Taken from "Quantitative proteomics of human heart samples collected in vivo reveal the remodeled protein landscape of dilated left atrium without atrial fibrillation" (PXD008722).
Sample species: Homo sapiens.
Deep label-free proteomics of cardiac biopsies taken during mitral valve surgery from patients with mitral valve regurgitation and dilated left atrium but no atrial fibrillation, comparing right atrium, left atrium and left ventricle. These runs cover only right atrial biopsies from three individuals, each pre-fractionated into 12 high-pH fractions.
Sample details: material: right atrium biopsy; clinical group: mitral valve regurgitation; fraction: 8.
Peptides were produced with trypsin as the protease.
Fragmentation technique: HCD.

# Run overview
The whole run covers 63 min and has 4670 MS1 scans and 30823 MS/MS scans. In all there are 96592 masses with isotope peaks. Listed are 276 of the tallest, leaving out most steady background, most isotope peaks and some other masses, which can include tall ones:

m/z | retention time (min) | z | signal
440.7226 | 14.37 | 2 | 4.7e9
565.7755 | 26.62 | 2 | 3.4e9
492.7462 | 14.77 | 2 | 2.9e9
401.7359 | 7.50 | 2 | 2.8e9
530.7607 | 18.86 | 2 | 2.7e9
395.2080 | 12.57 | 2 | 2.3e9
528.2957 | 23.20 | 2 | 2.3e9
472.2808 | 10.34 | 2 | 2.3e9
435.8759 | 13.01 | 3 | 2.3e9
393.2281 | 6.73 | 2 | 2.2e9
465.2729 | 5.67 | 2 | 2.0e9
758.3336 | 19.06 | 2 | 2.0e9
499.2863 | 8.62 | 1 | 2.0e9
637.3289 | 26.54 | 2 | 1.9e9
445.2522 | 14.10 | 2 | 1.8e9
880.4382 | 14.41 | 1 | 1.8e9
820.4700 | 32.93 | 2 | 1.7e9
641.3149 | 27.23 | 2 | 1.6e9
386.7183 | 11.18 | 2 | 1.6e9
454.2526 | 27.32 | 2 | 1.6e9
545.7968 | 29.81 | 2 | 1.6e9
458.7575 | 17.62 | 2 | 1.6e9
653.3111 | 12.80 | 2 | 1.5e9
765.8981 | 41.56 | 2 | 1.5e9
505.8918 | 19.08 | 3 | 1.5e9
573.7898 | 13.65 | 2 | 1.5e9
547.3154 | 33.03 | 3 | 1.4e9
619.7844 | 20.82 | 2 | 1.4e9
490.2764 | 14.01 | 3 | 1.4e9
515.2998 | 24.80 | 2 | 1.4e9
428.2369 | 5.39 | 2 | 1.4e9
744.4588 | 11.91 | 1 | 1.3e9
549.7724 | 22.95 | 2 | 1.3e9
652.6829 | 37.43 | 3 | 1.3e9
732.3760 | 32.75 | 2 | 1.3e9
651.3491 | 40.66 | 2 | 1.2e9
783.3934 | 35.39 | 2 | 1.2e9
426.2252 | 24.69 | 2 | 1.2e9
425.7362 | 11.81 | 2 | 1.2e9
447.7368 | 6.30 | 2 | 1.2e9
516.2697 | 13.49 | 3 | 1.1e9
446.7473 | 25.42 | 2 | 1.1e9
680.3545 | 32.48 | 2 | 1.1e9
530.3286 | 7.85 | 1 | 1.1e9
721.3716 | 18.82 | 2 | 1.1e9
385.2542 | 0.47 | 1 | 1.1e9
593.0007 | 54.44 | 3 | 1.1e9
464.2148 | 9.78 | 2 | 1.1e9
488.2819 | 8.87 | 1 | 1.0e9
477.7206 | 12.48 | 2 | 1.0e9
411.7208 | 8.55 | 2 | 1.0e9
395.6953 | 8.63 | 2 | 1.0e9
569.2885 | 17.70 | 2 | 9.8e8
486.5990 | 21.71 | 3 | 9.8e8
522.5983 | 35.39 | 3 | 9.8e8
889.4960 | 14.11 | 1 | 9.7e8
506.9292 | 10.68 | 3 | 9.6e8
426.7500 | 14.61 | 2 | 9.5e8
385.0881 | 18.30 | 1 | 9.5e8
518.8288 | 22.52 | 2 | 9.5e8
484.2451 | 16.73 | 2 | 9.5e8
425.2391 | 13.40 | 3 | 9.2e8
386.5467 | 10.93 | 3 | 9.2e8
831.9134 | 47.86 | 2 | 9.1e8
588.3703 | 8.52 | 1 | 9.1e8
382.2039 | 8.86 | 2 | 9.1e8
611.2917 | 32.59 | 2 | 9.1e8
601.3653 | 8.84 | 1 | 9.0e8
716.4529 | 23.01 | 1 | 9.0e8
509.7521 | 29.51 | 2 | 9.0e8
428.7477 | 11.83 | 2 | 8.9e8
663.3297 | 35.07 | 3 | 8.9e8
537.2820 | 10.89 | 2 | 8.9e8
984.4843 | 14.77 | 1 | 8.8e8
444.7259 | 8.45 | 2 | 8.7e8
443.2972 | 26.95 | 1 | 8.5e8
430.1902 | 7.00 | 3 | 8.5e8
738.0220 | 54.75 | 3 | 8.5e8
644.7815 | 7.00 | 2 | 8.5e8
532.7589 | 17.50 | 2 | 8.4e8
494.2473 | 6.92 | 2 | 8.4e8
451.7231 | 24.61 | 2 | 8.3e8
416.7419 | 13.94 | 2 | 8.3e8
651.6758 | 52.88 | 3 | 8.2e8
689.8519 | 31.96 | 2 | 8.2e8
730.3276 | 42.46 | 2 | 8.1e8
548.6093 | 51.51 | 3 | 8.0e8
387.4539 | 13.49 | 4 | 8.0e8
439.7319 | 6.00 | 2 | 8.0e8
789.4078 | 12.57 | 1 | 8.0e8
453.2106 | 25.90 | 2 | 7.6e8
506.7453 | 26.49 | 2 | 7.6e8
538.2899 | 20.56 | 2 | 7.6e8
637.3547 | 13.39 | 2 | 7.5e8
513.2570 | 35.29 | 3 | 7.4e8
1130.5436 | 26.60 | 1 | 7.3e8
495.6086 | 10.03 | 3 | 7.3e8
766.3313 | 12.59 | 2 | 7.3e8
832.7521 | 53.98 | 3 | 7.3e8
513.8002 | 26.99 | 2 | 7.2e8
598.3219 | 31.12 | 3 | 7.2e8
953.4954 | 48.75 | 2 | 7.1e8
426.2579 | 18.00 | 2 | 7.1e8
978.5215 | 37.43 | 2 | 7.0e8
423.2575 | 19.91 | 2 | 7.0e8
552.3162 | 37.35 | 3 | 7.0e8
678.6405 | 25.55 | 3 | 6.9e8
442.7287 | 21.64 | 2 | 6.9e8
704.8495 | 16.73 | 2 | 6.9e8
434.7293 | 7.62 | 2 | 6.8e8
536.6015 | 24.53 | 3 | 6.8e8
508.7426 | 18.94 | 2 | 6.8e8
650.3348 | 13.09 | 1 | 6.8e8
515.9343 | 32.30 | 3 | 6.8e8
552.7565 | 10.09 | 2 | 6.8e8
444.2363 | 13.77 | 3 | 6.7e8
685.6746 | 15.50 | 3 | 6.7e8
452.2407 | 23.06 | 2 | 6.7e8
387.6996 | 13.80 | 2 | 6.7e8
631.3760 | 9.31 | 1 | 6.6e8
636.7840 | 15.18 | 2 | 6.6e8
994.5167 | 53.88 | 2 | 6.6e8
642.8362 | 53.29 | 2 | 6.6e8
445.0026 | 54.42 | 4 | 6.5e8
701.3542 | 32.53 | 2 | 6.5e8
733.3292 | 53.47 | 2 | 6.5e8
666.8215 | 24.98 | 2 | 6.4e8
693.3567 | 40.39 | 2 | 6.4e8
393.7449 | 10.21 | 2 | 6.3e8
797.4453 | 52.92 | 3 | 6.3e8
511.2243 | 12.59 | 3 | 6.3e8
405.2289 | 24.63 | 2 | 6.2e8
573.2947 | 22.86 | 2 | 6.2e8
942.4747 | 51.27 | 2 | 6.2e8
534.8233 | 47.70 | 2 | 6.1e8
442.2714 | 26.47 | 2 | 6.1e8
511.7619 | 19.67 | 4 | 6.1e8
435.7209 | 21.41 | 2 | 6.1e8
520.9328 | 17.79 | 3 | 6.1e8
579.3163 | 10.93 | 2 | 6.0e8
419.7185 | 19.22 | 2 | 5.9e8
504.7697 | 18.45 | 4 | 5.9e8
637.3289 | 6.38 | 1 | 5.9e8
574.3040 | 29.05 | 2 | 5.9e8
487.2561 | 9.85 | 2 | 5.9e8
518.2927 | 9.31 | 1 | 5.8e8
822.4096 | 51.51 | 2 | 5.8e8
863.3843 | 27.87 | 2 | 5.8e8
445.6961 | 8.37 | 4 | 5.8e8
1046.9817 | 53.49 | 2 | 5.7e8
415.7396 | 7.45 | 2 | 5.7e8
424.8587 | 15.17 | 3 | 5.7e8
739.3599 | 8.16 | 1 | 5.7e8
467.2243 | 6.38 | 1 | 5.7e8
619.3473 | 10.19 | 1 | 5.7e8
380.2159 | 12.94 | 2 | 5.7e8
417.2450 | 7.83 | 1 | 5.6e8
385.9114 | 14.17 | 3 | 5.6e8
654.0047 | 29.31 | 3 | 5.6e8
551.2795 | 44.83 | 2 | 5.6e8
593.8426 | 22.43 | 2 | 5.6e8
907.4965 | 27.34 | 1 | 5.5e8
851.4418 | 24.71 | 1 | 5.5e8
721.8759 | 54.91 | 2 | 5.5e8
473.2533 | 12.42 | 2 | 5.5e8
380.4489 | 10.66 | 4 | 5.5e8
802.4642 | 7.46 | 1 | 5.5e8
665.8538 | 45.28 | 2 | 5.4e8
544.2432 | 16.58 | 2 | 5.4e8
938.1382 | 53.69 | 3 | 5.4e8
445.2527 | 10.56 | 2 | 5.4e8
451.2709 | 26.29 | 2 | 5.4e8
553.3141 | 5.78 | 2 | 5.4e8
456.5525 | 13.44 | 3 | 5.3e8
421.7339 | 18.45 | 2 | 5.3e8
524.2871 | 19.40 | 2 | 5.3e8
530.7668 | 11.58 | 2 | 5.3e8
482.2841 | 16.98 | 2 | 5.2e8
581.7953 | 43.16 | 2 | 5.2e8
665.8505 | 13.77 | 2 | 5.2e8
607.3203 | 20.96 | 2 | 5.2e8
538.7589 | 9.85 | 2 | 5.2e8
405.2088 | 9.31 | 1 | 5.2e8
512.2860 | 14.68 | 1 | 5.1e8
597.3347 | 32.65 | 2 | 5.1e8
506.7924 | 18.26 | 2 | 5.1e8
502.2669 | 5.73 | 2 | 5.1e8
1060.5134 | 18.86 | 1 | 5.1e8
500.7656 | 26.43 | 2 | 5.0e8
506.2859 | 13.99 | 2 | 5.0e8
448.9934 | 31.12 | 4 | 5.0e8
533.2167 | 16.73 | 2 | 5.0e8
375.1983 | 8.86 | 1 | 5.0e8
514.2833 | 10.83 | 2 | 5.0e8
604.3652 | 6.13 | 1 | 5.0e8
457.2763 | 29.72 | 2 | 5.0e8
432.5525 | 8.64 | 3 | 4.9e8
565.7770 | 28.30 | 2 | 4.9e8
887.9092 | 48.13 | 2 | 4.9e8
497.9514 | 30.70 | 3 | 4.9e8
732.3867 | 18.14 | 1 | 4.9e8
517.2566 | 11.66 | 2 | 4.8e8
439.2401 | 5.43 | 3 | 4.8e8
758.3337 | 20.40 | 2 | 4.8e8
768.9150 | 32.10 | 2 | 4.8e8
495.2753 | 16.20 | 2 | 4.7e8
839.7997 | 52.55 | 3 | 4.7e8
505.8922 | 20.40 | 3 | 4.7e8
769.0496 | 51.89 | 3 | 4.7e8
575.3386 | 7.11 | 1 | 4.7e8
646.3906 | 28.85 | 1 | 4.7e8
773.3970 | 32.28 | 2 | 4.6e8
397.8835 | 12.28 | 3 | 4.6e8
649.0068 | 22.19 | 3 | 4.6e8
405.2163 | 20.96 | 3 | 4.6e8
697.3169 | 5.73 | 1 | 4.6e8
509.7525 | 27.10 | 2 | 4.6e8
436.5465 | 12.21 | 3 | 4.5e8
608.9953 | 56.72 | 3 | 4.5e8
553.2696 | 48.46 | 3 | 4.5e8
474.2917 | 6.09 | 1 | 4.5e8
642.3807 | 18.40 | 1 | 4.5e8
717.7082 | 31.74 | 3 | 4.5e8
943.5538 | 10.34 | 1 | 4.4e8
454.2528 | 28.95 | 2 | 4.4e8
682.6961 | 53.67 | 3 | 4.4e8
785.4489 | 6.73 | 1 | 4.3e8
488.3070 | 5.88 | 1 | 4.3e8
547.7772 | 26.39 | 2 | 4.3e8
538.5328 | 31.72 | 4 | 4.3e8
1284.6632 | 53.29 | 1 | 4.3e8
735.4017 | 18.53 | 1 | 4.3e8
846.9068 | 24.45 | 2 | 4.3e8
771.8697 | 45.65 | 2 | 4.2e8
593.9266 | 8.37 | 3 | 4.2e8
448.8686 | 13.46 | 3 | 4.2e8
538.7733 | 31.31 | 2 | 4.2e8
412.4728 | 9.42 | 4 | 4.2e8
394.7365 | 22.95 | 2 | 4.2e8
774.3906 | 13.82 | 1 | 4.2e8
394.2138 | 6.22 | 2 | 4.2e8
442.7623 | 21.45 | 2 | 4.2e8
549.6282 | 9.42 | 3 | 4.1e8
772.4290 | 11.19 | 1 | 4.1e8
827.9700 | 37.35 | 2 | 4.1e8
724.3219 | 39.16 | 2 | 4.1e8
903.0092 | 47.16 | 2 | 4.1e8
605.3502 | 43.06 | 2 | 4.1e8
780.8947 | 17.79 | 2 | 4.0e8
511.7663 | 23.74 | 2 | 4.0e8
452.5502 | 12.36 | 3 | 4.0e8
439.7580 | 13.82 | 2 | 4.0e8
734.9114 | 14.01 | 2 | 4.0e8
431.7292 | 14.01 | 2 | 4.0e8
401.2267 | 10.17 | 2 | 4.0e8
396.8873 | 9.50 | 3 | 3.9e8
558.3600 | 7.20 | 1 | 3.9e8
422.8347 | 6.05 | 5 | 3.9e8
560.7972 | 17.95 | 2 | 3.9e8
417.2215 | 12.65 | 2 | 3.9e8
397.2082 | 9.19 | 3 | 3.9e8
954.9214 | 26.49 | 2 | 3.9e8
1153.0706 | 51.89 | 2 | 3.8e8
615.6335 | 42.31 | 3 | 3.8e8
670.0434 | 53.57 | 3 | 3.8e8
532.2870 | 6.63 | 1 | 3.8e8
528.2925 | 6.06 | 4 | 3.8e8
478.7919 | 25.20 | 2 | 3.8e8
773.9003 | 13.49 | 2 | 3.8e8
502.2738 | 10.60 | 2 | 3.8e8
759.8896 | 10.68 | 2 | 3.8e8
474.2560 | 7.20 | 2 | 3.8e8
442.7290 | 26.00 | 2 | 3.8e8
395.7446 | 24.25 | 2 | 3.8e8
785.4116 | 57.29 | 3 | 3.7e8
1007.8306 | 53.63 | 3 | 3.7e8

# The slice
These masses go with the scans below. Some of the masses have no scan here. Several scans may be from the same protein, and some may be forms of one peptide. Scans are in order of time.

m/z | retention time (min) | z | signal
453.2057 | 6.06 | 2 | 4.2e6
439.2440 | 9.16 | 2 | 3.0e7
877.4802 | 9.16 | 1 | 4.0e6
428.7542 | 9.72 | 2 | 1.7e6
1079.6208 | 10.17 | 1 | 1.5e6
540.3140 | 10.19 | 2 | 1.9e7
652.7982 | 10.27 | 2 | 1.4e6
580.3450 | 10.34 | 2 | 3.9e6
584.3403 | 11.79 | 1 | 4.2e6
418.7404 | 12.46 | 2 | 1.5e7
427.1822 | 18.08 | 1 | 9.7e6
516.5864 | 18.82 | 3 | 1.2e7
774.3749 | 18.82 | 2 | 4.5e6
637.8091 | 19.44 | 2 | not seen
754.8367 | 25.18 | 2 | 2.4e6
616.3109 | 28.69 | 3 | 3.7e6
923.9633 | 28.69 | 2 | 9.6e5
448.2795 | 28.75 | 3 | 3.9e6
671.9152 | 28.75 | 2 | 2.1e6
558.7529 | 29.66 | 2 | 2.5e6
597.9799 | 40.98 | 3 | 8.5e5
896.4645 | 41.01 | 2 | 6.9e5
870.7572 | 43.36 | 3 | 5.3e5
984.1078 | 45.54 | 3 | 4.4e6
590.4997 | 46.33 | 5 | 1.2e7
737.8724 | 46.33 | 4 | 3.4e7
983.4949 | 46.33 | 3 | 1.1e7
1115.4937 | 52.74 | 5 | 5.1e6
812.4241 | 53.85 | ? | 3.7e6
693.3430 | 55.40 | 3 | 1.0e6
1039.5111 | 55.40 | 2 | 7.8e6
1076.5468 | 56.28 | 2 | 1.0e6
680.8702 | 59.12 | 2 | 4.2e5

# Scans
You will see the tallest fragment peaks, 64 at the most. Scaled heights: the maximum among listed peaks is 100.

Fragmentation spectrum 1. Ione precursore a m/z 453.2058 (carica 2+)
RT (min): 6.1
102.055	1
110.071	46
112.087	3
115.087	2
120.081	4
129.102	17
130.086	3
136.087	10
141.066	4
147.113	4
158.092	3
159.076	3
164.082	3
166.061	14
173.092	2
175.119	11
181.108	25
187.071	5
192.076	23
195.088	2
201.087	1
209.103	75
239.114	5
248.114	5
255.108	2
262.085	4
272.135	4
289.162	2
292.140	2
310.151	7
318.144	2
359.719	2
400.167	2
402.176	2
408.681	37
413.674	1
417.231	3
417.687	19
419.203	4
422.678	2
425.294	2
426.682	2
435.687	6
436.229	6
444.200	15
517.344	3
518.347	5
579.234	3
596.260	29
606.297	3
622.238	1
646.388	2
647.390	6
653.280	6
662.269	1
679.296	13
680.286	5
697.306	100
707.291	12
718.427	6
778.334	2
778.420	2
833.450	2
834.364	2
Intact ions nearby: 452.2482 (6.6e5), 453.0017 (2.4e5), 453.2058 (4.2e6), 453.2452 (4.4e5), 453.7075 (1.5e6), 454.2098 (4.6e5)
Fragment annotation: 110.071 [Imm-H]; 112.087 [Imm-R-NH3]; 120.081 [Imm-F]; 158.092 [y1-NH3]; 175.119 [y1]; 181.108 [a2]; 209.103 [b2]; 239.114 [int(HT)]; 262.085 [int(TC[Carbamidomethyl])]; 272.135 [y2-NH3]; 289.162 [y2]; 292.140 [b3-H2O]; 310.151 [b3]; 408.681 [y6-H2O²⁺]; 417.687 [y6²⁺]; 419.203 [y3-NH3]; 436.229 [y3]; 444.200 [precursor-H2O²⁺]; 579.234 [y4-NH3]; 596.260 [y4]; 679.296 [y5-H2O]; 680.286 [y5-NH3]; 697.306 [y5]; 834.364 [y6]
Ranking:
- AHTC[Carbamidomethyl]FNR - high, 99%
Source protein: E3 ubiquitin-protein ligase NEDD4 (NEDD4, P46934) (or a close relative)

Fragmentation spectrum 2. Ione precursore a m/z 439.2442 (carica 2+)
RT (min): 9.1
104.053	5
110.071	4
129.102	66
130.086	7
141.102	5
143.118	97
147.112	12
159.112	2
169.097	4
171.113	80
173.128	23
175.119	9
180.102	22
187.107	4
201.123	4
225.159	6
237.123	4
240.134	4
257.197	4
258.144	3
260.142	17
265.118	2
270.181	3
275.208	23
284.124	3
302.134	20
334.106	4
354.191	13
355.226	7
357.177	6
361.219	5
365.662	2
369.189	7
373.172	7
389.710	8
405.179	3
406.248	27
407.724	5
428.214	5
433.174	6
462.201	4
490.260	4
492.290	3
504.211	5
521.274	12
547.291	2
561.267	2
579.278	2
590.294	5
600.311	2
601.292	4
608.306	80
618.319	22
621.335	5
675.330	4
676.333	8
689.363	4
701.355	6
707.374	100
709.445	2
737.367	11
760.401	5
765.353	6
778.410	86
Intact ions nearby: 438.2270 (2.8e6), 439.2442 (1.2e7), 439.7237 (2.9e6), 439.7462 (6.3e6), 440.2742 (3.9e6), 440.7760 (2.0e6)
Fragment annotation: 104.053 [Imm-M]; 129.102 [y1-H2O]; 130.086 [y1-NH3]; 143.118 [a2]; 147.112 [y1]; 159.112 [int(VS-CO)]; 169.097 [int(VS-H2O)]; 171.113 [b2]; 187.107 [int(VS)]; 240.134 [int(AVS-H2O)]; 257.197 [y2-H2O]; 258.144 [int(AVS)]; 260.142 [int(MK)]; 270.181 [b3]; 275.208 [y2]; 284.124 [int(VSD-H2O)]; 302.134 [int(VSD)]; 334.106 [int(SDM)]; 354.191 [y6²⁺]; 373.172 [int(AVSD)]; 389.710 [y7²⁺]; 406.248 [y3]; 433.174 [int(VSDM)]; 462.201 [int(SDMK)]; 521.274 [y4]; 590.294 [y5-H2O]; 608.306 [y5]; 689.363 [y6-H2O]; 707.374 [y6]; 760.401 [y7-H2O]; 778.410 [y7]
Ranking:
- VAVSDMKK - high, 99%
Source protein: Cytoplasmic aconitate hydratase (ACO1, P21399)

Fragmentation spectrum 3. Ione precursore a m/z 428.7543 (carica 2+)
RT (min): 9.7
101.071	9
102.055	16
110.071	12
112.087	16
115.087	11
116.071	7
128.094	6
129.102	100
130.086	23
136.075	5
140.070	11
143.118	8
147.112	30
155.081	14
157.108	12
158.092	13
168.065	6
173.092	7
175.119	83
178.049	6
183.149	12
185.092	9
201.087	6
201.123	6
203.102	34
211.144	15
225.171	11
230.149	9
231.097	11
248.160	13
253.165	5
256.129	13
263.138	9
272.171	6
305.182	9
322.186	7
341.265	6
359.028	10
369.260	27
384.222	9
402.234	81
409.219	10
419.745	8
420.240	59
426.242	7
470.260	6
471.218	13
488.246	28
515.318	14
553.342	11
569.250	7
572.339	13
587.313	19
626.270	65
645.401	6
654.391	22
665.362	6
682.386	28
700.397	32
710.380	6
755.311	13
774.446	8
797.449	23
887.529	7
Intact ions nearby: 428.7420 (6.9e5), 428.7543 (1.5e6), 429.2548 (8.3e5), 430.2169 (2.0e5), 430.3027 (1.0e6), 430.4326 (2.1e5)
Fragment annotation: 102.055 [Imm-E]; 112.087 [Imm-R-NH3]; 157.108 [y1-H2O]; 158.092 [y1-NH3]; 175.119 [y1]; 253.165 [b2-NH3]; 341.265 [a3]; 369.260 [b3]; 419.745 [precursor-H2O²⁺]; 420.240 [precursor-NH3²⁺]; 471.218 [y4-NH3]; 488.246 [y4]; 553.342 [b5]; 587.313 [y5]; 654.391 [a6]; 665.362 [b6-NH3]; 682.386 [b6]; 700.397 [y6]
Ranking:
- RLVPSER - high, 99%
Source protein: Cardiac-enriched FHL2-interacting protein (CEFIP, Q711Q0) (or a close relative)

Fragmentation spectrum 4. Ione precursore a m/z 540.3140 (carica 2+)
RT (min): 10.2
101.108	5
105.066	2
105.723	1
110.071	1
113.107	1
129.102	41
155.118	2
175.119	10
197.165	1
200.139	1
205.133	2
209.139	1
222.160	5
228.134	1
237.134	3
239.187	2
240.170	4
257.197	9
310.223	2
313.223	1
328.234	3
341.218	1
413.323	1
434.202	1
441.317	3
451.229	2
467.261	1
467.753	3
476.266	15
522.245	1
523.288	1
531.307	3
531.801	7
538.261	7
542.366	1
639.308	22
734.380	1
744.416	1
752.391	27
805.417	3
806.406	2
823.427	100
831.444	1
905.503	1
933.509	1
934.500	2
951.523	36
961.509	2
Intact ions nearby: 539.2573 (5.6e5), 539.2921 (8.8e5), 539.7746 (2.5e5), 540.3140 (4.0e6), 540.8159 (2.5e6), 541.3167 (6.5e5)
Fragment annotation: 101.108 [a1]; 175.119 [y1]; 200.139 [int(KA)]; 239.187 [b2-H2O]; 240.170 [b2-NH3]; 257.197 [b2]; 310.223 [b3-H2O]; 313.223 [int(KAL)]; 328.234 [b3]; 413.323 [a4]; 434.202 [y3-NH3]; 441.317 [b4]; 451.229 [y3]; 467.261 [y8-H2O²⁺]; 467.753 [y8-NH3²⁺]; 476.266 [y8²⁺]; 531.307 [precursor-H2O²⁺]; 531.801 [precursor-NH3²⁺]; 538.261 [y4]; 542.366 [b5]; 639.308 [y5]; 734.380 [y6-H2O]; 752.391 [y6]; 805.417 [y7-H2O]; 806.406 [y7-NH3]; 823.427 [y7]; 905.503 [b8]; 933.509 [y8-H2O]; 934.500 [y8-NH3]; 951.523 [y8]
Ranking:
- KKALTSFER - high, 99%
Source protein: Trifunctional enzyme subunit alpha, mitochondrial (HADHA, P40939)

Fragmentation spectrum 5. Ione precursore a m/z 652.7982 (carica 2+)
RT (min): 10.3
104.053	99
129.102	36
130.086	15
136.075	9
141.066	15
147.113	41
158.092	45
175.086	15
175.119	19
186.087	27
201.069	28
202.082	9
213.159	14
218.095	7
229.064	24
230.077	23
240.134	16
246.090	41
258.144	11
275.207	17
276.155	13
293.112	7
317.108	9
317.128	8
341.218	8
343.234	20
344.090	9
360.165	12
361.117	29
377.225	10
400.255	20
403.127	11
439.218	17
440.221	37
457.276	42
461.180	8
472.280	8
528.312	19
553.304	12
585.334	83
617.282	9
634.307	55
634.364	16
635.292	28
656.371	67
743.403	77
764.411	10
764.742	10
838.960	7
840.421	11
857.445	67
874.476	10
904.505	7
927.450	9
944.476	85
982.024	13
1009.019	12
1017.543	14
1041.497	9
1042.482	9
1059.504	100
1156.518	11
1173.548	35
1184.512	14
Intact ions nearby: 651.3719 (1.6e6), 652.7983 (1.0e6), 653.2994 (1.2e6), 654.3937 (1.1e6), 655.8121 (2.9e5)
Fragment annotation: 104.053 [Imm-M]; 129.102 [y1-H2O]; 130.086 [y1-NH3]; 147.113 [y1]; 186.087 [int(GAG)]; 202.082 [int(SN)]; 218.095 [a2]; 229.064 [b2-NH3]; 230.077 [int(ND)]; 246.090 [b2]; 317.108 [int(NDS)]; 343.234 [y3]; 344.090 [b3-NH3]; 361.117 [b3]; 400.255 [y4]; 457.276 [y5]; 528.312 [y6]; 585.334 [y7]; 656.371 [y8]; 743.403 [y9]; 840.421 [y10-NH3]; 857.445 [y10]; 927.450 [y11-NH3]; 944.476 [y11]; 1041.497 [y12-H2O]; 1042.482 [y12-NH3]; 1059.504 [y12]; 1156.518 [y13-NH3]; 1173.548 [y13]
Ranking:
- MNDSNSAGAGGPVK - high, 99%
Source protein: Ras-related protein Rab-8B (RAB8B, Q92930)

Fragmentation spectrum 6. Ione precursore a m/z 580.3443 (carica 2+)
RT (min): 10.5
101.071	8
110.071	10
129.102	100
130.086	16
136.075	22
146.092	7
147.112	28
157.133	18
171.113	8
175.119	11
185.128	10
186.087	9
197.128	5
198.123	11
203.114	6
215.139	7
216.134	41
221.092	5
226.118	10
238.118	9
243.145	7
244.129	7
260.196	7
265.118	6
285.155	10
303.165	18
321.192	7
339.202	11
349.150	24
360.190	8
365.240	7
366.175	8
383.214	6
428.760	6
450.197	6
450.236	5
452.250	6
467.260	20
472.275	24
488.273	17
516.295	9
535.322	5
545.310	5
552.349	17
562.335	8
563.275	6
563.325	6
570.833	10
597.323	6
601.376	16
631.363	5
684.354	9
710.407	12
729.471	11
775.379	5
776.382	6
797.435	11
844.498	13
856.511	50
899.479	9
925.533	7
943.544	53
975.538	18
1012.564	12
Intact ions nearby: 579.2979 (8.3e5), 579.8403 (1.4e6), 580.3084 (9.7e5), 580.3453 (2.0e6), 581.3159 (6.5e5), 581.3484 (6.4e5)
Fragment annotation: 129.102 [y1-H2O]; 130.086 [y1-NH3]; 147.112 [y1]; 198.123 [b2-H2O]; 216.134 [b2]; 260.196 [y2]; 285.155 [b3-H2O]; 303.165 [b3]; 428.760 [y7²⁺]; 472.275 [y8²⁺]; 570.833 [precursor-H2O²⁺]; 597.323 [int(PKEEL)]; 631.363 [y5]; 710.407 [int(PKEELL)]; 856.511 [y7]; 899.479 [b8]; 925.533 [y8-H2O]; 943.544 [y8]; 1012.564 [b9]
Ranking:
- SKSPKEELLK isolated at M+1 - fairly high, 95%
Source protein: Methylenetetrahydrofolate reductase (NADPH) (MTHFR, P42898)

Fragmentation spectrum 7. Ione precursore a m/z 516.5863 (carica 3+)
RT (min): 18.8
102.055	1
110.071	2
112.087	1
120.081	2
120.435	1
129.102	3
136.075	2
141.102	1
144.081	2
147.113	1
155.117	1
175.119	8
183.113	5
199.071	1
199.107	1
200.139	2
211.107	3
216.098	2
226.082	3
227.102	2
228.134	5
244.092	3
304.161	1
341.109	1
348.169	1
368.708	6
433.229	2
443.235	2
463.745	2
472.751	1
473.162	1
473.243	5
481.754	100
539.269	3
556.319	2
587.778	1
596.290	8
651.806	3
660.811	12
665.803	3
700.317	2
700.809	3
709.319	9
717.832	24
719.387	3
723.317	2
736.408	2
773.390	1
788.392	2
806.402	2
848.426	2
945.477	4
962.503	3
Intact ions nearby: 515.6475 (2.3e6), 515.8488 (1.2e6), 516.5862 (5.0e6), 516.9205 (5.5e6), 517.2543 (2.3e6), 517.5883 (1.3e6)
Fragment annotation: 102.055 [Imm-E]; 112.087 [Imm-R-NH3]; 136.075 [Imm-Y]; 175.119 [y1]; 199.107 [int(PE-CO)]; 200.139 [a2]; 211.107 [b2-NH3]; 216.098 [int(NE-CO)]; 226.082 [int(NE-H2O)]; 227.102 [int(PE)]; 228.134 [b2]; 244.092 [int(NE)]; 304.161 [y2]; 368.708 [y5²⁺]; 433.229 [y6²⁺]; 443.235 [y3-NH3]; 472.751 [y7-H2O²⁺]; 473.162 [int(NEND)]; 473.243 [y7-NH3²⁺]; 481.754 [y7²⁺]; 539.269 [y8²⁺]; 556.319 [y4-NH3]; 587.778 [y9-NH3²⁺]; 596.290 [y9²⁺]; 651.806 [y10-H2O²⁺]; 660.811 [y10²⁺]; 709.319 [y11-NH3²⁺]; 717.832 [y11²⁺]; 719.387 [y5-NH3]; 736.408 [y5]; 788.392 [int(PEYIRE)]; 848.426 [y6-NH3]; 945.477 [y7-NH3]; 962.503 [y7]
Ranking:
- INENDPEYIRER - high, 99%
Source protein: Gamma-adducin (ADD3, Q9UEY8)

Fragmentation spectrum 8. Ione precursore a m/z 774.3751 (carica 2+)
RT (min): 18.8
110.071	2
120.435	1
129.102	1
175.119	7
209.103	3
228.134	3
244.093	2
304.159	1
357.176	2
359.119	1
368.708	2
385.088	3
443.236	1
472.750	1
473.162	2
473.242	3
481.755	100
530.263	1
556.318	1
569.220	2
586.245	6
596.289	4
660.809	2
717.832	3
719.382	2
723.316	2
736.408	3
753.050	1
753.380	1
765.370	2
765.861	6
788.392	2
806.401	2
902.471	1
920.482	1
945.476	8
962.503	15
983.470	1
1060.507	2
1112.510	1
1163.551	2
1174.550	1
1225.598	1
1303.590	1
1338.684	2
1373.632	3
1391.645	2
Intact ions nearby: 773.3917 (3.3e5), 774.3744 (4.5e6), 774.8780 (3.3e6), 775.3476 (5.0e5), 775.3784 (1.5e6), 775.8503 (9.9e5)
Same neutral mass as scan 7, at another charge and at about the same time. The peaks in common include that scan's y1, y2, y5, y7, y7²⁺, y9²⁺, y10²⁺ and y11²⁺.
Fragment annotation: 175.119 [y1]; 228.134 [b2]; 244.093 [int(NE)]; 304.159 [y2]; 357.176 [b3]; 359.119 [int(END)]; 443.236 [y3-NH3]; 472.750 [y7-H2O²⁺]; 473.162 [int(NEND)]; 473.242 [y7-NH3²⁺]; 481.755 [y7²⁺]; 530.263 [y8-H2O²⁺]; 556.318 [y4-NH3]; 569.220 [b5-NH3]; 586.245 [b5]; 596.289 [y9²⁺]; 660.809 [y10²⁺]; 717.832 [y11²⁺]; 719.382 [y5-NH3]; 736.408 [y5]; 765.370 [precursor-H2O²⁺]; 765.861 [precursor-NH3²⁺]; 788.392 [int(PEYIRE)]; 945.476 [y7-NH3]; 962.503 [y7]; 1060.507 [y8-NH3]; 1174.550 [y9-NH3]; 1303.590 [y10-NH3]; 1373.632 [b11]
Ranking:
- INENDPEYIRER - high, 99%
Source protein: Gamma-adducin (ADD3, Q9UEY8)

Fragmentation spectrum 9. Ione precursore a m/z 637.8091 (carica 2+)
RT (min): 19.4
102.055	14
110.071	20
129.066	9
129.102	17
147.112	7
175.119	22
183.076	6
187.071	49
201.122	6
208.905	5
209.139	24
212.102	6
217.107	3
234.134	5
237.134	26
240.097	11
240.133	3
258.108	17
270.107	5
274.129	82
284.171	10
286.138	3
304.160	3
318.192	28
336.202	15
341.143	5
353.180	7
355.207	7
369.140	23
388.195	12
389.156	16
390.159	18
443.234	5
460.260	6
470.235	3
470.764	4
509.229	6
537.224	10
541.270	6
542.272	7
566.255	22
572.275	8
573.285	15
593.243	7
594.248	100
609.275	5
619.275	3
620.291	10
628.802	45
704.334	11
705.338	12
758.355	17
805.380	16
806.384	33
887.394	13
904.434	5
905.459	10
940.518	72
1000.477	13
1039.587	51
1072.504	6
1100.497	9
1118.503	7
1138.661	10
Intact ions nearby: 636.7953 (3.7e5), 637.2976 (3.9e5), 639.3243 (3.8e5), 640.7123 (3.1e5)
Fragment annotation: 102.055 [a1]; 175.119 [y1]; 240.097 [b2-H2O]; 258.108 [b2]; 304.160 [y2]; 353.180 [b3-H2O]; 388.195 [y5²⁺]; 443.234 [y3-NH3]; 460.260 [y3]; 572.275 [y4-NH3]; 573.285 [y8²⁺]; 628.802 [precursor-H2O²⁺]; 758.355 [y5-NH3]; 887.394 [y6-NH3]; 904.434 [y6]; 1000.477 [y7-NH3]; 1072.504 [a8]; 1100.497 [b8]
Ranking:
- EQLEWERER - high, 99%
Source protein: Protein enabled homolog (ENAH, Q8N8S7)
Looks chimeric with: HVVPNEVVVQR/2 at m/z 638.36, with 237.134 [b2]; 336.202 [b3]; 940.518 [y8]; 1039.587 [y9]; 1138.661 [y10]

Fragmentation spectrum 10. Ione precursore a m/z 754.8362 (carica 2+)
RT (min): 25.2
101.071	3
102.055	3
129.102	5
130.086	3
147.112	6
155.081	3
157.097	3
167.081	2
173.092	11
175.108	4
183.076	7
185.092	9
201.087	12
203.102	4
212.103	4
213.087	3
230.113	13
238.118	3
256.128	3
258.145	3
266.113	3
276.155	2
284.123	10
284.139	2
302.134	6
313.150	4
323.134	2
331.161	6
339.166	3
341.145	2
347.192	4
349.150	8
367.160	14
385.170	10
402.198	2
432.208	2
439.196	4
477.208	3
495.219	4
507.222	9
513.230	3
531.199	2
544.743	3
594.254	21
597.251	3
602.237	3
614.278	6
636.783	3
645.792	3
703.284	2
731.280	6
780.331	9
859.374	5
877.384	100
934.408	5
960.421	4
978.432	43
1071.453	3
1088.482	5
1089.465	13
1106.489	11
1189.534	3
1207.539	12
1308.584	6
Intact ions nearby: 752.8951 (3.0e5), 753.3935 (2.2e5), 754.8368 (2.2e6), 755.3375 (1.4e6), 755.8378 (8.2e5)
Fragment annotation: 101.071 [Imm-Q]; 102.055 [a1]; 129.102 [y1-H2O]; 130.086 [y1-NH3]; 147.112 [y1]; 173.092 [a2]; 175.108 [int(TT-CO)]; 183.076 [b2-H2O]; 185.092 [int(TT-H2O)]; 201.087 [b2]; 203.102 [int(TT)]; 212.103 [int(TQ-H2O)]; 230.113 [int(TQ)]; 258.145 [y2-H2O]; 276.155 [y2]; 284.123 [b3-H2O]; 284.139 [int(PW)]; 302.134 [b3]; 313.150 [int(TTQ-H2O)]; 331.161 [int(TTQ)]; 347.192 [y3]; 385.170 [b4-H2O]; 402.198 [int(ATTQ)]; 432.208 [int(TTQT)]; 439.196 [y7²⁺]; 507.222 [y4]; 513.230 [b5-H2O]; 531.199 [int(PWSC[Carbamidomethyl])]; 544.743 [y9-H2O²⁺]; 594.254 [y5]; 602.237 [int(PWSC[Carbamidomethyl]A)]; 614.278 [b6-H2O]; 645.792 [y11-H2O²⁺]; 731.280 [int(PWSC[Carbamidomethyl]AE)]; 780.331 [y6]; 859.374 [y7-H2O]; 877.384 [y7]; 960.421 [y8-H2O]; 978.432 [y8]; 1088.482 [y9-H2O]; 1089.465 [y9-NH3]; 1106.489 [y9]; 1189.534 [y10-H2O]; 1207.539 [y10]; 1308.584 [y11]
Ranking:
- EATTQTPWSC[Carbamidomethyl]AEK - high, 99%
Source protein: KN motif and ankyrin repeat domain-containing protein 3 (KANK3, Q6NY19)

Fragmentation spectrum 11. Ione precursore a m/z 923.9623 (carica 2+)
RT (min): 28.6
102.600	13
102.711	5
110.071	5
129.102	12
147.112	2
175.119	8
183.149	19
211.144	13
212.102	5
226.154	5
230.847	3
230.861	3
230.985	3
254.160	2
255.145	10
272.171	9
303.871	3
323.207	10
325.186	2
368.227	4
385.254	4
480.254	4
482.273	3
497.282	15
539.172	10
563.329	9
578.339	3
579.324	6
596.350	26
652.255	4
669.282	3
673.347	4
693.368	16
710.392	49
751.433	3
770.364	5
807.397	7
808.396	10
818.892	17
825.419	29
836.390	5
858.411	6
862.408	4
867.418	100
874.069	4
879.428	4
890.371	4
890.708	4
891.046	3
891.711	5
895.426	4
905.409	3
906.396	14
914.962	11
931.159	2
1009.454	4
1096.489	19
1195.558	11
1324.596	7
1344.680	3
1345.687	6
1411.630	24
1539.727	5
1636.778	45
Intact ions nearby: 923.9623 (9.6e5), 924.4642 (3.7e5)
Fragment annotation: 175.119 [y1]; 183.149 [a2]; 211.144 [b2]; 226.154 [int(PK)]; 323.207 [int(PPK)]; 563.329 [y4]; 751.433 [b7]; 770.364 [y13²⁺]; 807.397 [y6]; 818.892 [y14²⁺]; 858.411 [y15-H2O²⁺]; 867.418 [y15²⁺]; 914.962 [precursor-H2O²⁺]; 1009.454 [y8]; 1096.489 [y9]; 1195.558 [y10]; 1324.596 [y11]; 1411.630 [y12]; 1539.727 [y13]; 1636.778 [y14]
Ranking:
- LPPKSEVSSDEDIQFR - high, 99%
Source protein: Trifunctional enzyme subunit alpha, mitochondrial (HADHA, P40939)

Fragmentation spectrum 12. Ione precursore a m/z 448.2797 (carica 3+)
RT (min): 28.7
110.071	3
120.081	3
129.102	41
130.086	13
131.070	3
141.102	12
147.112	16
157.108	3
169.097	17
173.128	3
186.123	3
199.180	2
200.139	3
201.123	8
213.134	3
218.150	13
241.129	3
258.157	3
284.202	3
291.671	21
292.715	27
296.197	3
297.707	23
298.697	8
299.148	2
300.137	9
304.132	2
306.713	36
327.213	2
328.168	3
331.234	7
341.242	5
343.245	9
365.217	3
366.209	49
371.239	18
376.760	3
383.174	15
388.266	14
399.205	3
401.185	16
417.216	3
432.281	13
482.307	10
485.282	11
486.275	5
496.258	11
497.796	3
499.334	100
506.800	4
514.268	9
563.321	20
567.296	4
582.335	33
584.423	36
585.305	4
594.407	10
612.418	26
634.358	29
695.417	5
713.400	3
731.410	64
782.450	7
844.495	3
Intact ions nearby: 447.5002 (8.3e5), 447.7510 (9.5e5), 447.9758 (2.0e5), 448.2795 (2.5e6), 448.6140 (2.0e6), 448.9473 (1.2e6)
Fragment annotation: 129.102 [y1-H2O]; 130.086 [y1-NH3]; 141.102 [int(PA-CO)]; 147.112 [y1]; 169.097 [int(PA)]; 186.123 [b3²⁺]; 200.139 [y2-H2O]; 201.123 [y2-NH3]; 218.150 [y2]; 241.129 [b2-NH3]; 258.157 [b2]; 297.707 [b5-H2O²⁺]; 300.137 [int(PAM)]; 304.132 [int(AMT)]; 306.713 [b5²⁺]; 331.234 [y3]; 343.245 [a3]; 366.209 [y7²⁺]; 371.239 [b3]; 401.185 [int(PAMT)]; 417.216 [int(AMTI)]; 432.281 [y4]; 482.307 [b4-NH3]; 497.796 [b9-H2O²⁺]; 499.334 [b4]; 506.800 [b9²⁺]; 514.268 [int(PAMTI)]; 563.321 [y5]; 584.423 [a5]; 585.305 [int(PAMTIA)]; 594.407 [b5-H2O]; 612.418 [b5]; 634.358 [y6]; 713.400 [y7-H2O]; 731.410 [y7]; 844.495 [y8]
Ranking:
- RTLKIPAMTIAK - high, 99%
Source protein: 60 kDa heat shock protein, mitochondrial (HSPD1, P10809)

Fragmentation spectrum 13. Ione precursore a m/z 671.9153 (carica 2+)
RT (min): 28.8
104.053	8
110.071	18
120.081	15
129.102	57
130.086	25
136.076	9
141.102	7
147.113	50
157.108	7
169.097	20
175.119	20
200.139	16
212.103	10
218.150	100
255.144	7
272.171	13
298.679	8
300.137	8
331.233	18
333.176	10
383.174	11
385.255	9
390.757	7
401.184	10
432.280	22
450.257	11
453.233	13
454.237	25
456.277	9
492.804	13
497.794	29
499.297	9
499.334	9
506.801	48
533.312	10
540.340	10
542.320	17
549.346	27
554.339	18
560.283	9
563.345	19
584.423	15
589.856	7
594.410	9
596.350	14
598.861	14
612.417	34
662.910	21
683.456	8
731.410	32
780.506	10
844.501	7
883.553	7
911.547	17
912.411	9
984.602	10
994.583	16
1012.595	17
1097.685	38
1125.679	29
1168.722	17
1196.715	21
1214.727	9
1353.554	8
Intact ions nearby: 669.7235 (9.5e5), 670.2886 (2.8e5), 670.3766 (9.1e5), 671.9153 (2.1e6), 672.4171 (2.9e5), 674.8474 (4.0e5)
The same neutral mass as scan 12, in a different charge state and at about the same time. The peaks in common include scan 12's b5, b9²⁺, y1, y2, y3, y4, y7 and y8.
Fragment annotation: 104.053 [Imm-M]; 129.102 [y1-H2O]; 130.086 [y1-NH3]; 141.102 [int(PA-CO)]; 147.113 [y1]; 169.097 [int(PA)]; 200.139 [y2-H2O]; 218.150 [y2]; 300.137 [int(PAM)]; 331.233 [y3]; 390.757 [b7²⁺]; 401.184 [int(PAMT)]; 432.280 [y4]; 456.277 [b8²⁺]; 497.794 [b9-H2O²⁺]; 499.334 [b4]; 506.801 [b9²⁺]; 554.339 [b10-H2O²⁺]; 563.345 [b10²⁺]; 584.423 [a5]; 589.856 [b11-H2O²⁺]; 594.410 [b5-H2O]; 598.861 [b11²⁺]; 612.417 [b5]; 662.910 [precursor-H2O²⁺]; 731.410 [y7]; 780.506 [b7]; 844.501 [y8]; 883.553 [a8]; 911.547 [b8]; 984.602 [a9]; 994.583 [b9-H2O]; 1012.595 [b9]; 1097.685 [a10]; 1125.679 [b10]; 1168.722 [a11]; 1196.715 [b11]
Ranking:
- RTLKIPAMTIAK - high, 99%
Source protein: 60 kDa heat shock protein, mitochondrial (HSPD1, P10809)

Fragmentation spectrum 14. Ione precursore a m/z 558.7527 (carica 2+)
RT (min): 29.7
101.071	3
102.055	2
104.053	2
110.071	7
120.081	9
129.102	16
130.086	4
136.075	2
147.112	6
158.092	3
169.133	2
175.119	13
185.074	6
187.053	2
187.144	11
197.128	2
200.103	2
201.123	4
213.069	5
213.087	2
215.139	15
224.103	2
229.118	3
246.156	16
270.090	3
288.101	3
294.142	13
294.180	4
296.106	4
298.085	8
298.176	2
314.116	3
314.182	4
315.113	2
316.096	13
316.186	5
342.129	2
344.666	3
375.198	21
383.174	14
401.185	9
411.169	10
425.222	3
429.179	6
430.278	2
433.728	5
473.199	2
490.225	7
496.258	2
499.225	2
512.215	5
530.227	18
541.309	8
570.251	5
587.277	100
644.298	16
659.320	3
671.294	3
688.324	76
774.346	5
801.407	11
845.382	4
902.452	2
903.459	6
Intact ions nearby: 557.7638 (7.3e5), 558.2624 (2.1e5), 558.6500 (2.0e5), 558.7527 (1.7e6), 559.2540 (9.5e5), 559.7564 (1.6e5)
Fragment annotation: none made
Ranking: no reliable match

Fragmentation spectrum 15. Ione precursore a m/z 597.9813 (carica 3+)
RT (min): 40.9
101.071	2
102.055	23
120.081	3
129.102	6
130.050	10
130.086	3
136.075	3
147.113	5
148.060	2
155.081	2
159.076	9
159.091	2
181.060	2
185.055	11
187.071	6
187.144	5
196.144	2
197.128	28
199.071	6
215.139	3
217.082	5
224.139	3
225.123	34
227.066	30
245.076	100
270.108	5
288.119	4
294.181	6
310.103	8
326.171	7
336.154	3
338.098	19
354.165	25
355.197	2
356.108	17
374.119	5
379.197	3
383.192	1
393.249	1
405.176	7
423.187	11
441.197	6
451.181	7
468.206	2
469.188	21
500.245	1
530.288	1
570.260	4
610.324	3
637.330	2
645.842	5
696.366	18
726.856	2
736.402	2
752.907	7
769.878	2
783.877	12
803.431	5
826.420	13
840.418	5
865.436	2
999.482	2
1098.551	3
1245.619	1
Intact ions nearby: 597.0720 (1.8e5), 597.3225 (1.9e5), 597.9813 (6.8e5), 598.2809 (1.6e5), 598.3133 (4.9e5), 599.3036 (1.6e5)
Fragment annotation: 101.071 [Imm-Q]; 120.081 [Imm-F]; 129.102 [y1-H2O]; 130.086 [y1-NH3]; 147.113 [y1]; 159.076 [a2]; 187.071 [b2]; 197.128 [y3²⁺]; 270.108 [b3-H2O]; 288.119 [b3]; 294.181 [y2]; 383.192 [b4-H2O]; 393.249 [y3]; 610.324 [y10²⁺]; 637.330 [y11-NH3²⁺]; 645.842 [y11²⁺]; 696.366 [y12²⁺]; 752.907 [y13²⁺]; 803.431 [y14²⁺]
Ranking:
- DATLTALDRGQQQ[Deamidated]VFK - very low, 35%
- DATLTALDRGQQ[Deamidated]QVFK - very low, 35%
- DATLTALDRGQ[Deamidated]QQVFK - very low, 25%
The peaks do not settle the modification site.
Source protein: Trifunctional enzyme subunit alpha, mitochondrial (HADHA, P40939)

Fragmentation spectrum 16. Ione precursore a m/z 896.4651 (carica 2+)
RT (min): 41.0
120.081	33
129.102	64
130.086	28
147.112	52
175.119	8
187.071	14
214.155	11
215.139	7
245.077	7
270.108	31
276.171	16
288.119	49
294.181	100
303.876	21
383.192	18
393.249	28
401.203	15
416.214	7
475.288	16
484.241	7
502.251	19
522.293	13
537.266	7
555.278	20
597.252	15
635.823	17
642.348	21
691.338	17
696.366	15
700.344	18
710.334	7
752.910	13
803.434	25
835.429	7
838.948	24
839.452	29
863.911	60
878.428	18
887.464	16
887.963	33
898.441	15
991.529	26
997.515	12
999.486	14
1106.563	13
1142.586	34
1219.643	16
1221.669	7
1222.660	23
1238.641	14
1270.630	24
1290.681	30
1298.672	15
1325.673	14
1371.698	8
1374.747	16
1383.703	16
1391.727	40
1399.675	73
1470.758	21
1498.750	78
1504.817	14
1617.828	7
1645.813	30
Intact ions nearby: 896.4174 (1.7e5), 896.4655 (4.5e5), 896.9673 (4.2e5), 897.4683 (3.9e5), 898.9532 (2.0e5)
Fragment annotation: 120.081 [Imm-F]; 129.102 [y1-H2O]; 130.086 [y1-NH3]; 147.112 [y1]; 187.071 [b2]; 215.139 [int(TL)]; 270.108 [b3-H2O]; 276.171 [y2-H2O]; 288.119 [b3]; 294.181 [y2]; 383.192 [b4-H2O]; 393.249 [y3]; 401.203 [b4]; 484.241 [b5-H2O]; 502.251 [b5]; 522.293 [y4]; 555.278 [b6-H2O]; 635.823 [b12²⁺]; 691.338 [b13-H2O²⁺]; 696.366 [y12²⁺]; 700.344 [b13²⁺]; 752.910 [y13²⁺]; 803.434 [y14²⁺]; 835.429 [y7]; 838.948 [y15²⁺]; 839.452 [y15²⁺ isotope]; 887.464 [precursor-H2O²⁺]; 887.963 [precursor-H2O²⁺ isotope]; 991.529 [y8]; 1106.563 [y9]; 1142.586 [b11]; 1219.643 [y10]; 1270.630 [b12]; 1290.681 [y11]; 1391.727 [y12]; 1399.675 [b13]; 1470.758 [a14]; 1498.750 [b14]; 1504.817 [y13]; 1617.828 [a15]; 1645.813 [b15]
Ranking:
- DATLTALDRGQQQ[Deamidated]VFK - high, 99%
Source protein: Trifunctional enzyme subunit alpha, mitochondrial (HADHA, P40939)

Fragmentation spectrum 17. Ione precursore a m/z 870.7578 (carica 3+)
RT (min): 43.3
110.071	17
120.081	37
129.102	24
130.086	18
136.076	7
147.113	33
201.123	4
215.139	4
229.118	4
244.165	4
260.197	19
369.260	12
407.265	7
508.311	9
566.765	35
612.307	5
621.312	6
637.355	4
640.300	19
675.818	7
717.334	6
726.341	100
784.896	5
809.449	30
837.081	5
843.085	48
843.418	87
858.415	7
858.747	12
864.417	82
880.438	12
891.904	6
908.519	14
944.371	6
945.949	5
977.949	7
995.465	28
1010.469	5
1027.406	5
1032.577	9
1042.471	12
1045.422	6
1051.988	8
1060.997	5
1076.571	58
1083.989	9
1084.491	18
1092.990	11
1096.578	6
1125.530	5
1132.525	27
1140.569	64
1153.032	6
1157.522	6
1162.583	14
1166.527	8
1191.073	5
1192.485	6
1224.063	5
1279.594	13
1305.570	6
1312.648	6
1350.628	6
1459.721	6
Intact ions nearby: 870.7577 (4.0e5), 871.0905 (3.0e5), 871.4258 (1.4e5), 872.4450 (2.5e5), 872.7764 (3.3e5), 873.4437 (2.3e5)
Fragment annotation: none made
Ranking: not identified

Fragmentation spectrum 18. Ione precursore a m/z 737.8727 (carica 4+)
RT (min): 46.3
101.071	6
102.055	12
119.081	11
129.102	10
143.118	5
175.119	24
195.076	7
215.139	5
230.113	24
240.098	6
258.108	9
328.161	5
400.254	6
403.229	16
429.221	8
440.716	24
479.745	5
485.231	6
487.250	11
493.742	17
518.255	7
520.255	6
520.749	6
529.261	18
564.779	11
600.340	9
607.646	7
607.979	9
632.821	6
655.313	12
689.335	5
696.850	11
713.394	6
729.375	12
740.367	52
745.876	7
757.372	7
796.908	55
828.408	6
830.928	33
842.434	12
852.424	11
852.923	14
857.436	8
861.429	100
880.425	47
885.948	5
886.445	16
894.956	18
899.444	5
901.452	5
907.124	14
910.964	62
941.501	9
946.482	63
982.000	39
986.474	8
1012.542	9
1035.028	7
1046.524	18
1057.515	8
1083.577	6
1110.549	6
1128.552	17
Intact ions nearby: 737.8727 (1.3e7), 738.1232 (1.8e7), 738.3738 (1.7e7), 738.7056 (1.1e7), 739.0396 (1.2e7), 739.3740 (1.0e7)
Fragment annotation: 101.071 [Imm-Q]; 102.055 [Imm-E]; 175.119 [y1]; 230.113 [b2]; 240.098 [int(EQ-H2O)]; 258.108 [int(EQ)]; 328.161 [y5²⁺]; 403.229 [y3]; 429.221 [b7²⁺]; 440.716 [y7²⁺]; 485.231 [b8-NH3²⁺]; 487.250 [b4]; 493.742 [b8²⁺]; 518.255 [y4]; 520.255 [b9-H2O²⁺]; 520.749 [b9-NH3²⁺]; 529.261 [b9²⁺]; 564.779 [b10²⁺]; 600.340 [b5]; 607.646 [y15³⁺]; 607.979 [y15³⁺ isotope]; 632.821 [y10²⁺]; 655.313 [y5]; 696.850 [y11²⁺]; 729.375 [b6]; 740.367 [y12²⁺]; 796.908 [y13²⁺]; 852.424 [y14-H2O²⁺]; 852.923 [y14-NH3²⁺]; 857.436 [b7]; 861.429 [y14²⁺]; 880.425 [y7]; 907.124 [y23³⁺]; 910.964 [y15²⁺]; 946.482 [y16²⁺]; 982.000 [y17²⁺]; 986.474 [b8]; 1035.028 [b18²⁺]; 1046.524 [y18²⁺]; 1057.515 [b9]; 1110.549 [y19²⁺]; 1128.552 [b10]
Ranking:
- TQKEIEQEAAVELSQLRDPQHDLDR - high, 99%
Source protein: Cytochrome b-c1 complex subunit Rieske, mitochondrial (UQCRFS1, P47985)

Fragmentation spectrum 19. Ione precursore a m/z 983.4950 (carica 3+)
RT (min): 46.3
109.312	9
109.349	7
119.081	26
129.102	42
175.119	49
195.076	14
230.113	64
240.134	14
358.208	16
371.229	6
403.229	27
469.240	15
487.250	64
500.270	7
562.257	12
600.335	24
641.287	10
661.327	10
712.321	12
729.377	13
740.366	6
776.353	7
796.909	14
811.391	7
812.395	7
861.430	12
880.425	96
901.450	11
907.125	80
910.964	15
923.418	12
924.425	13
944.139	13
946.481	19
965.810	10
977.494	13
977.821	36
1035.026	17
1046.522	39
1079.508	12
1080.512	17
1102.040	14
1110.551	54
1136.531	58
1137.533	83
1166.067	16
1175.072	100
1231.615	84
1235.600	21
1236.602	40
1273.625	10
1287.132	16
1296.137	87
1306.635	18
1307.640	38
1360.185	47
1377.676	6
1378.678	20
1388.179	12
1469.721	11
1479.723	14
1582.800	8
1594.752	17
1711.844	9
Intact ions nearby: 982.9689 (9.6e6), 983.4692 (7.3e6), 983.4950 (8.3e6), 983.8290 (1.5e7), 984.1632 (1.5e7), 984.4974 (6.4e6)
Same neutral mass as scan 18, at another charge and at about the same time. The peaks in common include scan 18's y12²⁺, y13²⁺, y14²⁺, y15²⁺, y16²⁺, y18²⁺, y19²⁺ and y23³⁺.
Fragment annotation: 175.119 [y1]; 230.113 [b2]; 358.208 [b3]; 371.229 [int(KEI)]; 403.229 [y3]; 469.240 [b4-H2O]; 487.250 [b4]; 500.270 [int(KEIE)]; 600.335 [b5]; 729.377 [b6]; 740.366 [y12²⁺]; 796.909 [y13²⁺]; 861.430 [y14²⁺]; 880.425 [y7]; 907.125 [y23³⁺]; 910.964 [y15²⁺]; 946.481 [y16²⁺]; 977.494 [precursor-H2O³⁺]; 977.821 [precursor-NH3³⁺]; 1035.026 [b18²⁺]; 1046.522 [y18²⁺]; 1102.040 [y19-NH3²⁺]; 1110.551 [y19²⁺]; 1166.067 [y20-H2O²⁺]; 1175.072 [y20²⁺]; 1231.615 [y21²⁺]; 1273.625 [b22²⁺]; 1287.132 [y22-H2O²⁺]; 1296.137 [y22²⁺]; 1360.185 [y23²⁺]; 1378.678 [b24-H2O²⁺]; 1479.723 [y12]
Ranking:
- TQKEIEQEAAVELSQLRDPQHDLDR - high, 99%
Source protein: Cytochrome b-c1 complex subunit Rieske, mitochondrial (UQCRFS1, P47985)
Looks chimeric with: GTGGVDTAAVGGVFDVSNADR/2 at m/z 982.97, with 562.257 [y5]; 661.327 [y6]; 776.353 [y7]; 923.418 [y8]; 1079.508 [y10]; 1136.531 [y11]; 1235.600 [y12]; 1306.635 [y13]; 1377.676 [y14]

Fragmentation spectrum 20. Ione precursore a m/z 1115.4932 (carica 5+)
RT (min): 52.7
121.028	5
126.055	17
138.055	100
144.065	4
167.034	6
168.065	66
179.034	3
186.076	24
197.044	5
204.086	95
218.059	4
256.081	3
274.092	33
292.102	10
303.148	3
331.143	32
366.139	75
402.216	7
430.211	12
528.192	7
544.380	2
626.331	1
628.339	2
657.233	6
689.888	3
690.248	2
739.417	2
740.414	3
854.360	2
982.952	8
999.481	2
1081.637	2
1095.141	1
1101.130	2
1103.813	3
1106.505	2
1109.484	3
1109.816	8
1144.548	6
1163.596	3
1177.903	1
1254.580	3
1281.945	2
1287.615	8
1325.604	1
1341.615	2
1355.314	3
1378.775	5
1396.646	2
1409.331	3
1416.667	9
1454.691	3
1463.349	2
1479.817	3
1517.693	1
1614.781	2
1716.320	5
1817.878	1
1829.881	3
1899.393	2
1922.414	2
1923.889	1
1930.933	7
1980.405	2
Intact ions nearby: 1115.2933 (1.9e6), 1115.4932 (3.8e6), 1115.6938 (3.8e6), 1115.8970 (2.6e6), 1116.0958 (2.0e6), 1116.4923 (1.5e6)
Fragment annotation: none made
Ranking: not identified

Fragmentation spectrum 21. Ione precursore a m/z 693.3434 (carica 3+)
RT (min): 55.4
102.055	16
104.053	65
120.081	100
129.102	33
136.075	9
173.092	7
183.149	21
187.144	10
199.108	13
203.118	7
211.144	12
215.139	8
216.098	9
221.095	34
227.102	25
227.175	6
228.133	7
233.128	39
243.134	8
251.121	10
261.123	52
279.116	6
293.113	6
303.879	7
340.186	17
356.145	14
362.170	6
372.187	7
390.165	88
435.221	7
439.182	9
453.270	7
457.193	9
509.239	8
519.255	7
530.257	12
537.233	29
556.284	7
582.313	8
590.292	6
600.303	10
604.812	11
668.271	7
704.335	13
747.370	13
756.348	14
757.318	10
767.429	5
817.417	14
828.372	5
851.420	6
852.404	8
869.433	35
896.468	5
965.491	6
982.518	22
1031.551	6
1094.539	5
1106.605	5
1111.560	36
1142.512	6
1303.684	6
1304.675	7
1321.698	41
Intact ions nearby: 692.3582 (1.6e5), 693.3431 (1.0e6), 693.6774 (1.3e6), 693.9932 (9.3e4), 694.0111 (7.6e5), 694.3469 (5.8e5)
Fragment annotation: 102.055 [Imm-E]; 104.053 [Imm-M]; 120.081 [Imm-F]; 136.075 [Imm-Y]; 183.149 [int(PI-CO)]; 199.108 [int(EP-CO)]; 211.144 [int(PI)]; 215.139 [int(EL-CO)]; 216.098 [b2]; 221.095 [y2]; 227.102 [int(EP)]; 227.175 [int(LL)]; 233.128 [int(PY-CO)]; 243.134 [int(EL)]; 251.121 [int(FM-CO)]; 261.123 [int(PY)]; 279.116 [int(FM)]; 293.113 [int(YE)]; 340.186 [int(PEL)]; 356.145 [int(EPE)]; 390.165 [int(PYE)]; 435.221 [b8²⁺]; 453.270 [int(PELL)]; 530.257 [b5]; 537.233 [int(PYEF)]; 556.284 [b10²⁺]; 582.313 [int(PELLE)]; 600.303 [int(PIPYE)]; 604.812 [b11²⁺]; 668.271 [int(PYEFM)]; 747.370 [int(PIPYEF)]; 756.348 [b7]; 757.318 [y6]; 851.420 [b8-H2O]; 852.404 [b8-NH3]; 869.433 [b8]; 965.491 [b9-NH3]; 982.518 [b9]; 1094.539 [b10-NH3]; 1111.560 [b10]; 1303.684 [b12-H2O]; 1304.675 [b12-NH3]; 1321.698 [b12]
Ranking:
- TNGKEPELLEPIPYEFMA - high, 99%
Source protein: Large ribosomal subunit protein eL21 (RPL21, P46778)

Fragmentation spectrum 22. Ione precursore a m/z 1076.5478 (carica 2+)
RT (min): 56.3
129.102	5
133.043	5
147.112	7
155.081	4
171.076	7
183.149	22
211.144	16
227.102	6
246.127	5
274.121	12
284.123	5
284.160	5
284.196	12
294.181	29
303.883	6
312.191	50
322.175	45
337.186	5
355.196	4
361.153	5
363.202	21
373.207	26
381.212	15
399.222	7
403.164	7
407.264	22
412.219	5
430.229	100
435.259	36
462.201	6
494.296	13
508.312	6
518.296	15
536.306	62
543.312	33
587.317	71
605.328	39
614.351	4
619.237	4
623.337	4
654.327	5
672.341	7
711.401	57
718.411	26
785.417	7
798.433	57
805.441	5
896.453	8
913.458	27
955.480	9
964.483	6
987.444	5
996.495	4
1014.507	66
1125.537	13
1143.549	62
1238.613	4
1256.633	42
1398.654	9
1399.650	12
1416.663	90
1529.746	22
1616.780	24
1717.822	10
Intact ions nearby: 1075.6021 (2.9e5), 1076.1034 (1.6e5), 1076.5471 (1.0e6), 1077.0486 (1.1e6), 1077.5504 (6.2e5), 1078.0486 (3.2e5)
Fragment annotation: 129.102 [y1-H2O]; 133.043 [Imm-C(cam)]; 147.112 [y1]; 155.081 [int(GP)]; 183.149 [int(LP-CO)]; 211.144 [int(LP)]; 227.102 [int(PE)]; 246.127 [int(IC[Carbamidomethyl]-CO)]; 274.121 [int(IC[Carbamidomethyl])]; 284.123 [int(GPE)]; 294.181 [a3]; 312.191 [int(PLT)]; 322.175 [b3]; 355.196 [y3-H2O]; 361.153 [int(SIC[Carbamidomethyl])]; 373.207 [y3]; 399.222 [int(PLTS)]; 403.164 [int(C[Carbamidomethyl]LE)]; 407.264 [a4]; 412.219 [y4-H2O]; 430.229 [y4]; 435.259 [b4]; 462.201 [int(TSIC[Carbamidomethyl])]; 508.312 [a5]; 518.296 [b5-H2O]; 536.306 [b5]; 543.312 [y5]; 605.328 [b6-H2O]; 614.351 [y6]; 623.337 [b6]; 672.341 [int(PLTSIC[Carbamidomethyl])]; 711.401 [y7]; 718.411 [b7-H2O]; 798.433 [y8]; 896.453 [b8]; 913.458 [y9]; 955.480 [y18-H2O²⁺]; 964.483 [y18²⁺]; 996.495 [y10-H2O]; 1014.507 [y10]; 1125.537 [y11-H2O]; 1143.549 [y11]; 1238.613 [y12-H2O]; 1256.633 [y12]; 1398.654 [y13-H2O]; 1399.650 [y13-H2O isotope]; 1416.663 [y13]; 1529.746 [y14]; 1616.780 [y15]; 1717.822 [y16]
Ranking:
- [Gln->pyro-Glu]-QLPLTSIC[Carbamidomethyl]LETDSPALGPEK - high, 99%
Source protein: Deoxyribonuclease TATDN3 (TATDN3, Q17R31)

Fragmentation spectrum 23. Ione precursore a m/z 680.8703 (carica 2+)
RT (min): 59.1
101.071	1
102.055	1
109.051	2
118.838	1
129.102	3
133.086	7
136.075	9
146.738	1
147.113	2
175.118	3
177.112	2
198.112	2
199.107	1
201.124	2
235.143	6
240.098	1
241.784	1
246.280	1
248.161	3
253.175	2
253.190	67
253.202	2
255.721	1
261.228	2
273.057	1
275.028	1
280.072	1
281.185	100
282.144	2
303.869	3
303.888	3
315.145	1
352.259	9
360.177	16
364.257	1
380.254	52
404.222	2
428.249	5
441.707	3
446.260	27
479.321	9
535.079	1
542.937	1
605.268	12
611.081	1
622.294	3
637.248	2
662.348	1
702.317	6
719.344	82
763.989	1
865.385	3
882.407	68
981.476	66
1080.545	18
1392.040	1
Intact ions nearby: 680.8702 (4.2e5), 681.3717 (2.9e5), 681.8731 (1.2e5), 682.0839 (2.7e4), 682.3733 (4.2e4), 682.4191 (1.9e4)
Fragment annotation: none made
Ranking: not identified

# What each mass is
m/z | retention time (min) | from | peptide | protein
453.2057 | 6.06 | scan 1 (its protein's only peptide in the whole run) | AHTC[Carbamidomethyl]FNR | NEDD4 (or a close relative) (rests on one peptide)
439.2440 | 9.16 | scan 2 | VAVSDMKK | ACO1
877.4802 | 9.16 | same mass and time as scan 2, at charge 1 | VAVSDMKK | ACO1
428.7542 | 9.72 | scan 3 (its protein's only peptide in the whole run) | RLVPSER | CEFIP (or a close relative) (rests on one peptide)
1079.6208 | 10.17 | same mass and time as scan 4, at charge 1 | KKALTSFER | HADHA
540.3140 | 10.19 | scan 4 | KKALTSFER | HADHA
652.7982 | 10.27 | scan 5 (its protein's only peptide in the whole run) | MNDSNSAGAGGPVK | RAB8B (rests on one peptide)
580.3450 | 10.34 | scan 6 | SKSPKEELLK isolated at M+1 | MTHFR
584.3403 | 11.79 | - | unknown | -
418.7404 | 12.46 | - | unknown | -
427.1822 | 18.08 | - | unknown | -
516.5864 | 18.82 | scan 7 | INENDPEYIRER | ADD3
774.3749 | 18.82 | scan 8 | INENDPEYIRER | ADD3
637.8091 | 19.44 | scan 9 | EQLEWERER | ENAH
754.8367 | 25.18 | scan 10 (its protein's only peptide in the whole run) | EATTQTPWSC[Carbamidomethyl]AEK | KANK3 (rests on one peptide)
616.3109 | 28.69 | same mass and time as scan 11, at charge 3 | LPPKSEVSSDEDIQFR | HADHA
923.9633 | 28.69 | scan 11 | LPPKSEVSSDEDIQFR | HADHA
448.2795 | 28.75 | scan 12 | RTLKIPAMTIAK | HSPD1
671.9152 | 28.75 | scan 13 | RTLKIPAMTIAK | HSPD1
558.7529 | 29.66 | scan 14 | unknown | -
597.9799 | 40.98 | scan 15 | DATLTALDRGQQQ[Deamidated]VFK (site uncertain) | HADHA
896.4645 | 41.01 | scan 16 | DATLTALDRGQQQ[Deamidated]VFK | HADHA
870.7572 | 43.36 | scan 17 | unknown | -
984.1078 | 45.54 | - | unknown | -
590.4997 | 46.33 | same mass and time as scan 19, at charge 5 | TQKEIEQEAAVELSQLRDPQHDLDR | UQCRFS1
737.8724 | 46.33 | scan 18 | TQKEIEQEAAVELSQLRDPQHDLDR | UQCRFS1
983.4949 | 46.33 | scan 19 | TQKEIEQEAAVELSQLRDPQHDLDR | UQCRFS1
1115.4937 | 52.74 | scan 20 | unknown | -
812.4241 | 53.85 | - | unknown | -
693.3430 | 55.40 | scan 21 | TNGKEPELLEPIPYEFMA | RPL21
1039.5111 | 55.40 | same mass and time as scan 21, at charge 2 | TNGKEPELLEPIPYEFMA | RPL21
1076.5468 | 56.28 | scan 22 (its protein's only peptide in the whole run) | [Gln->pyro-Glu]-QLPLTSIC[Carbamidomethyl]LETDSPALGPEK | TATDN3 (rests on one peptide)
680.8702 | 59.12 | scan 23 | unknown | -

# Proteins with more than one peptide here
- Scans 4, 11, 15 and 16: 3 peptides of Trifunctional enzyme subunit alpha, mitochondrial (HADHA, P40939). These scans cover residues 391-406, 414-422 and 661-676 of its 763 residues.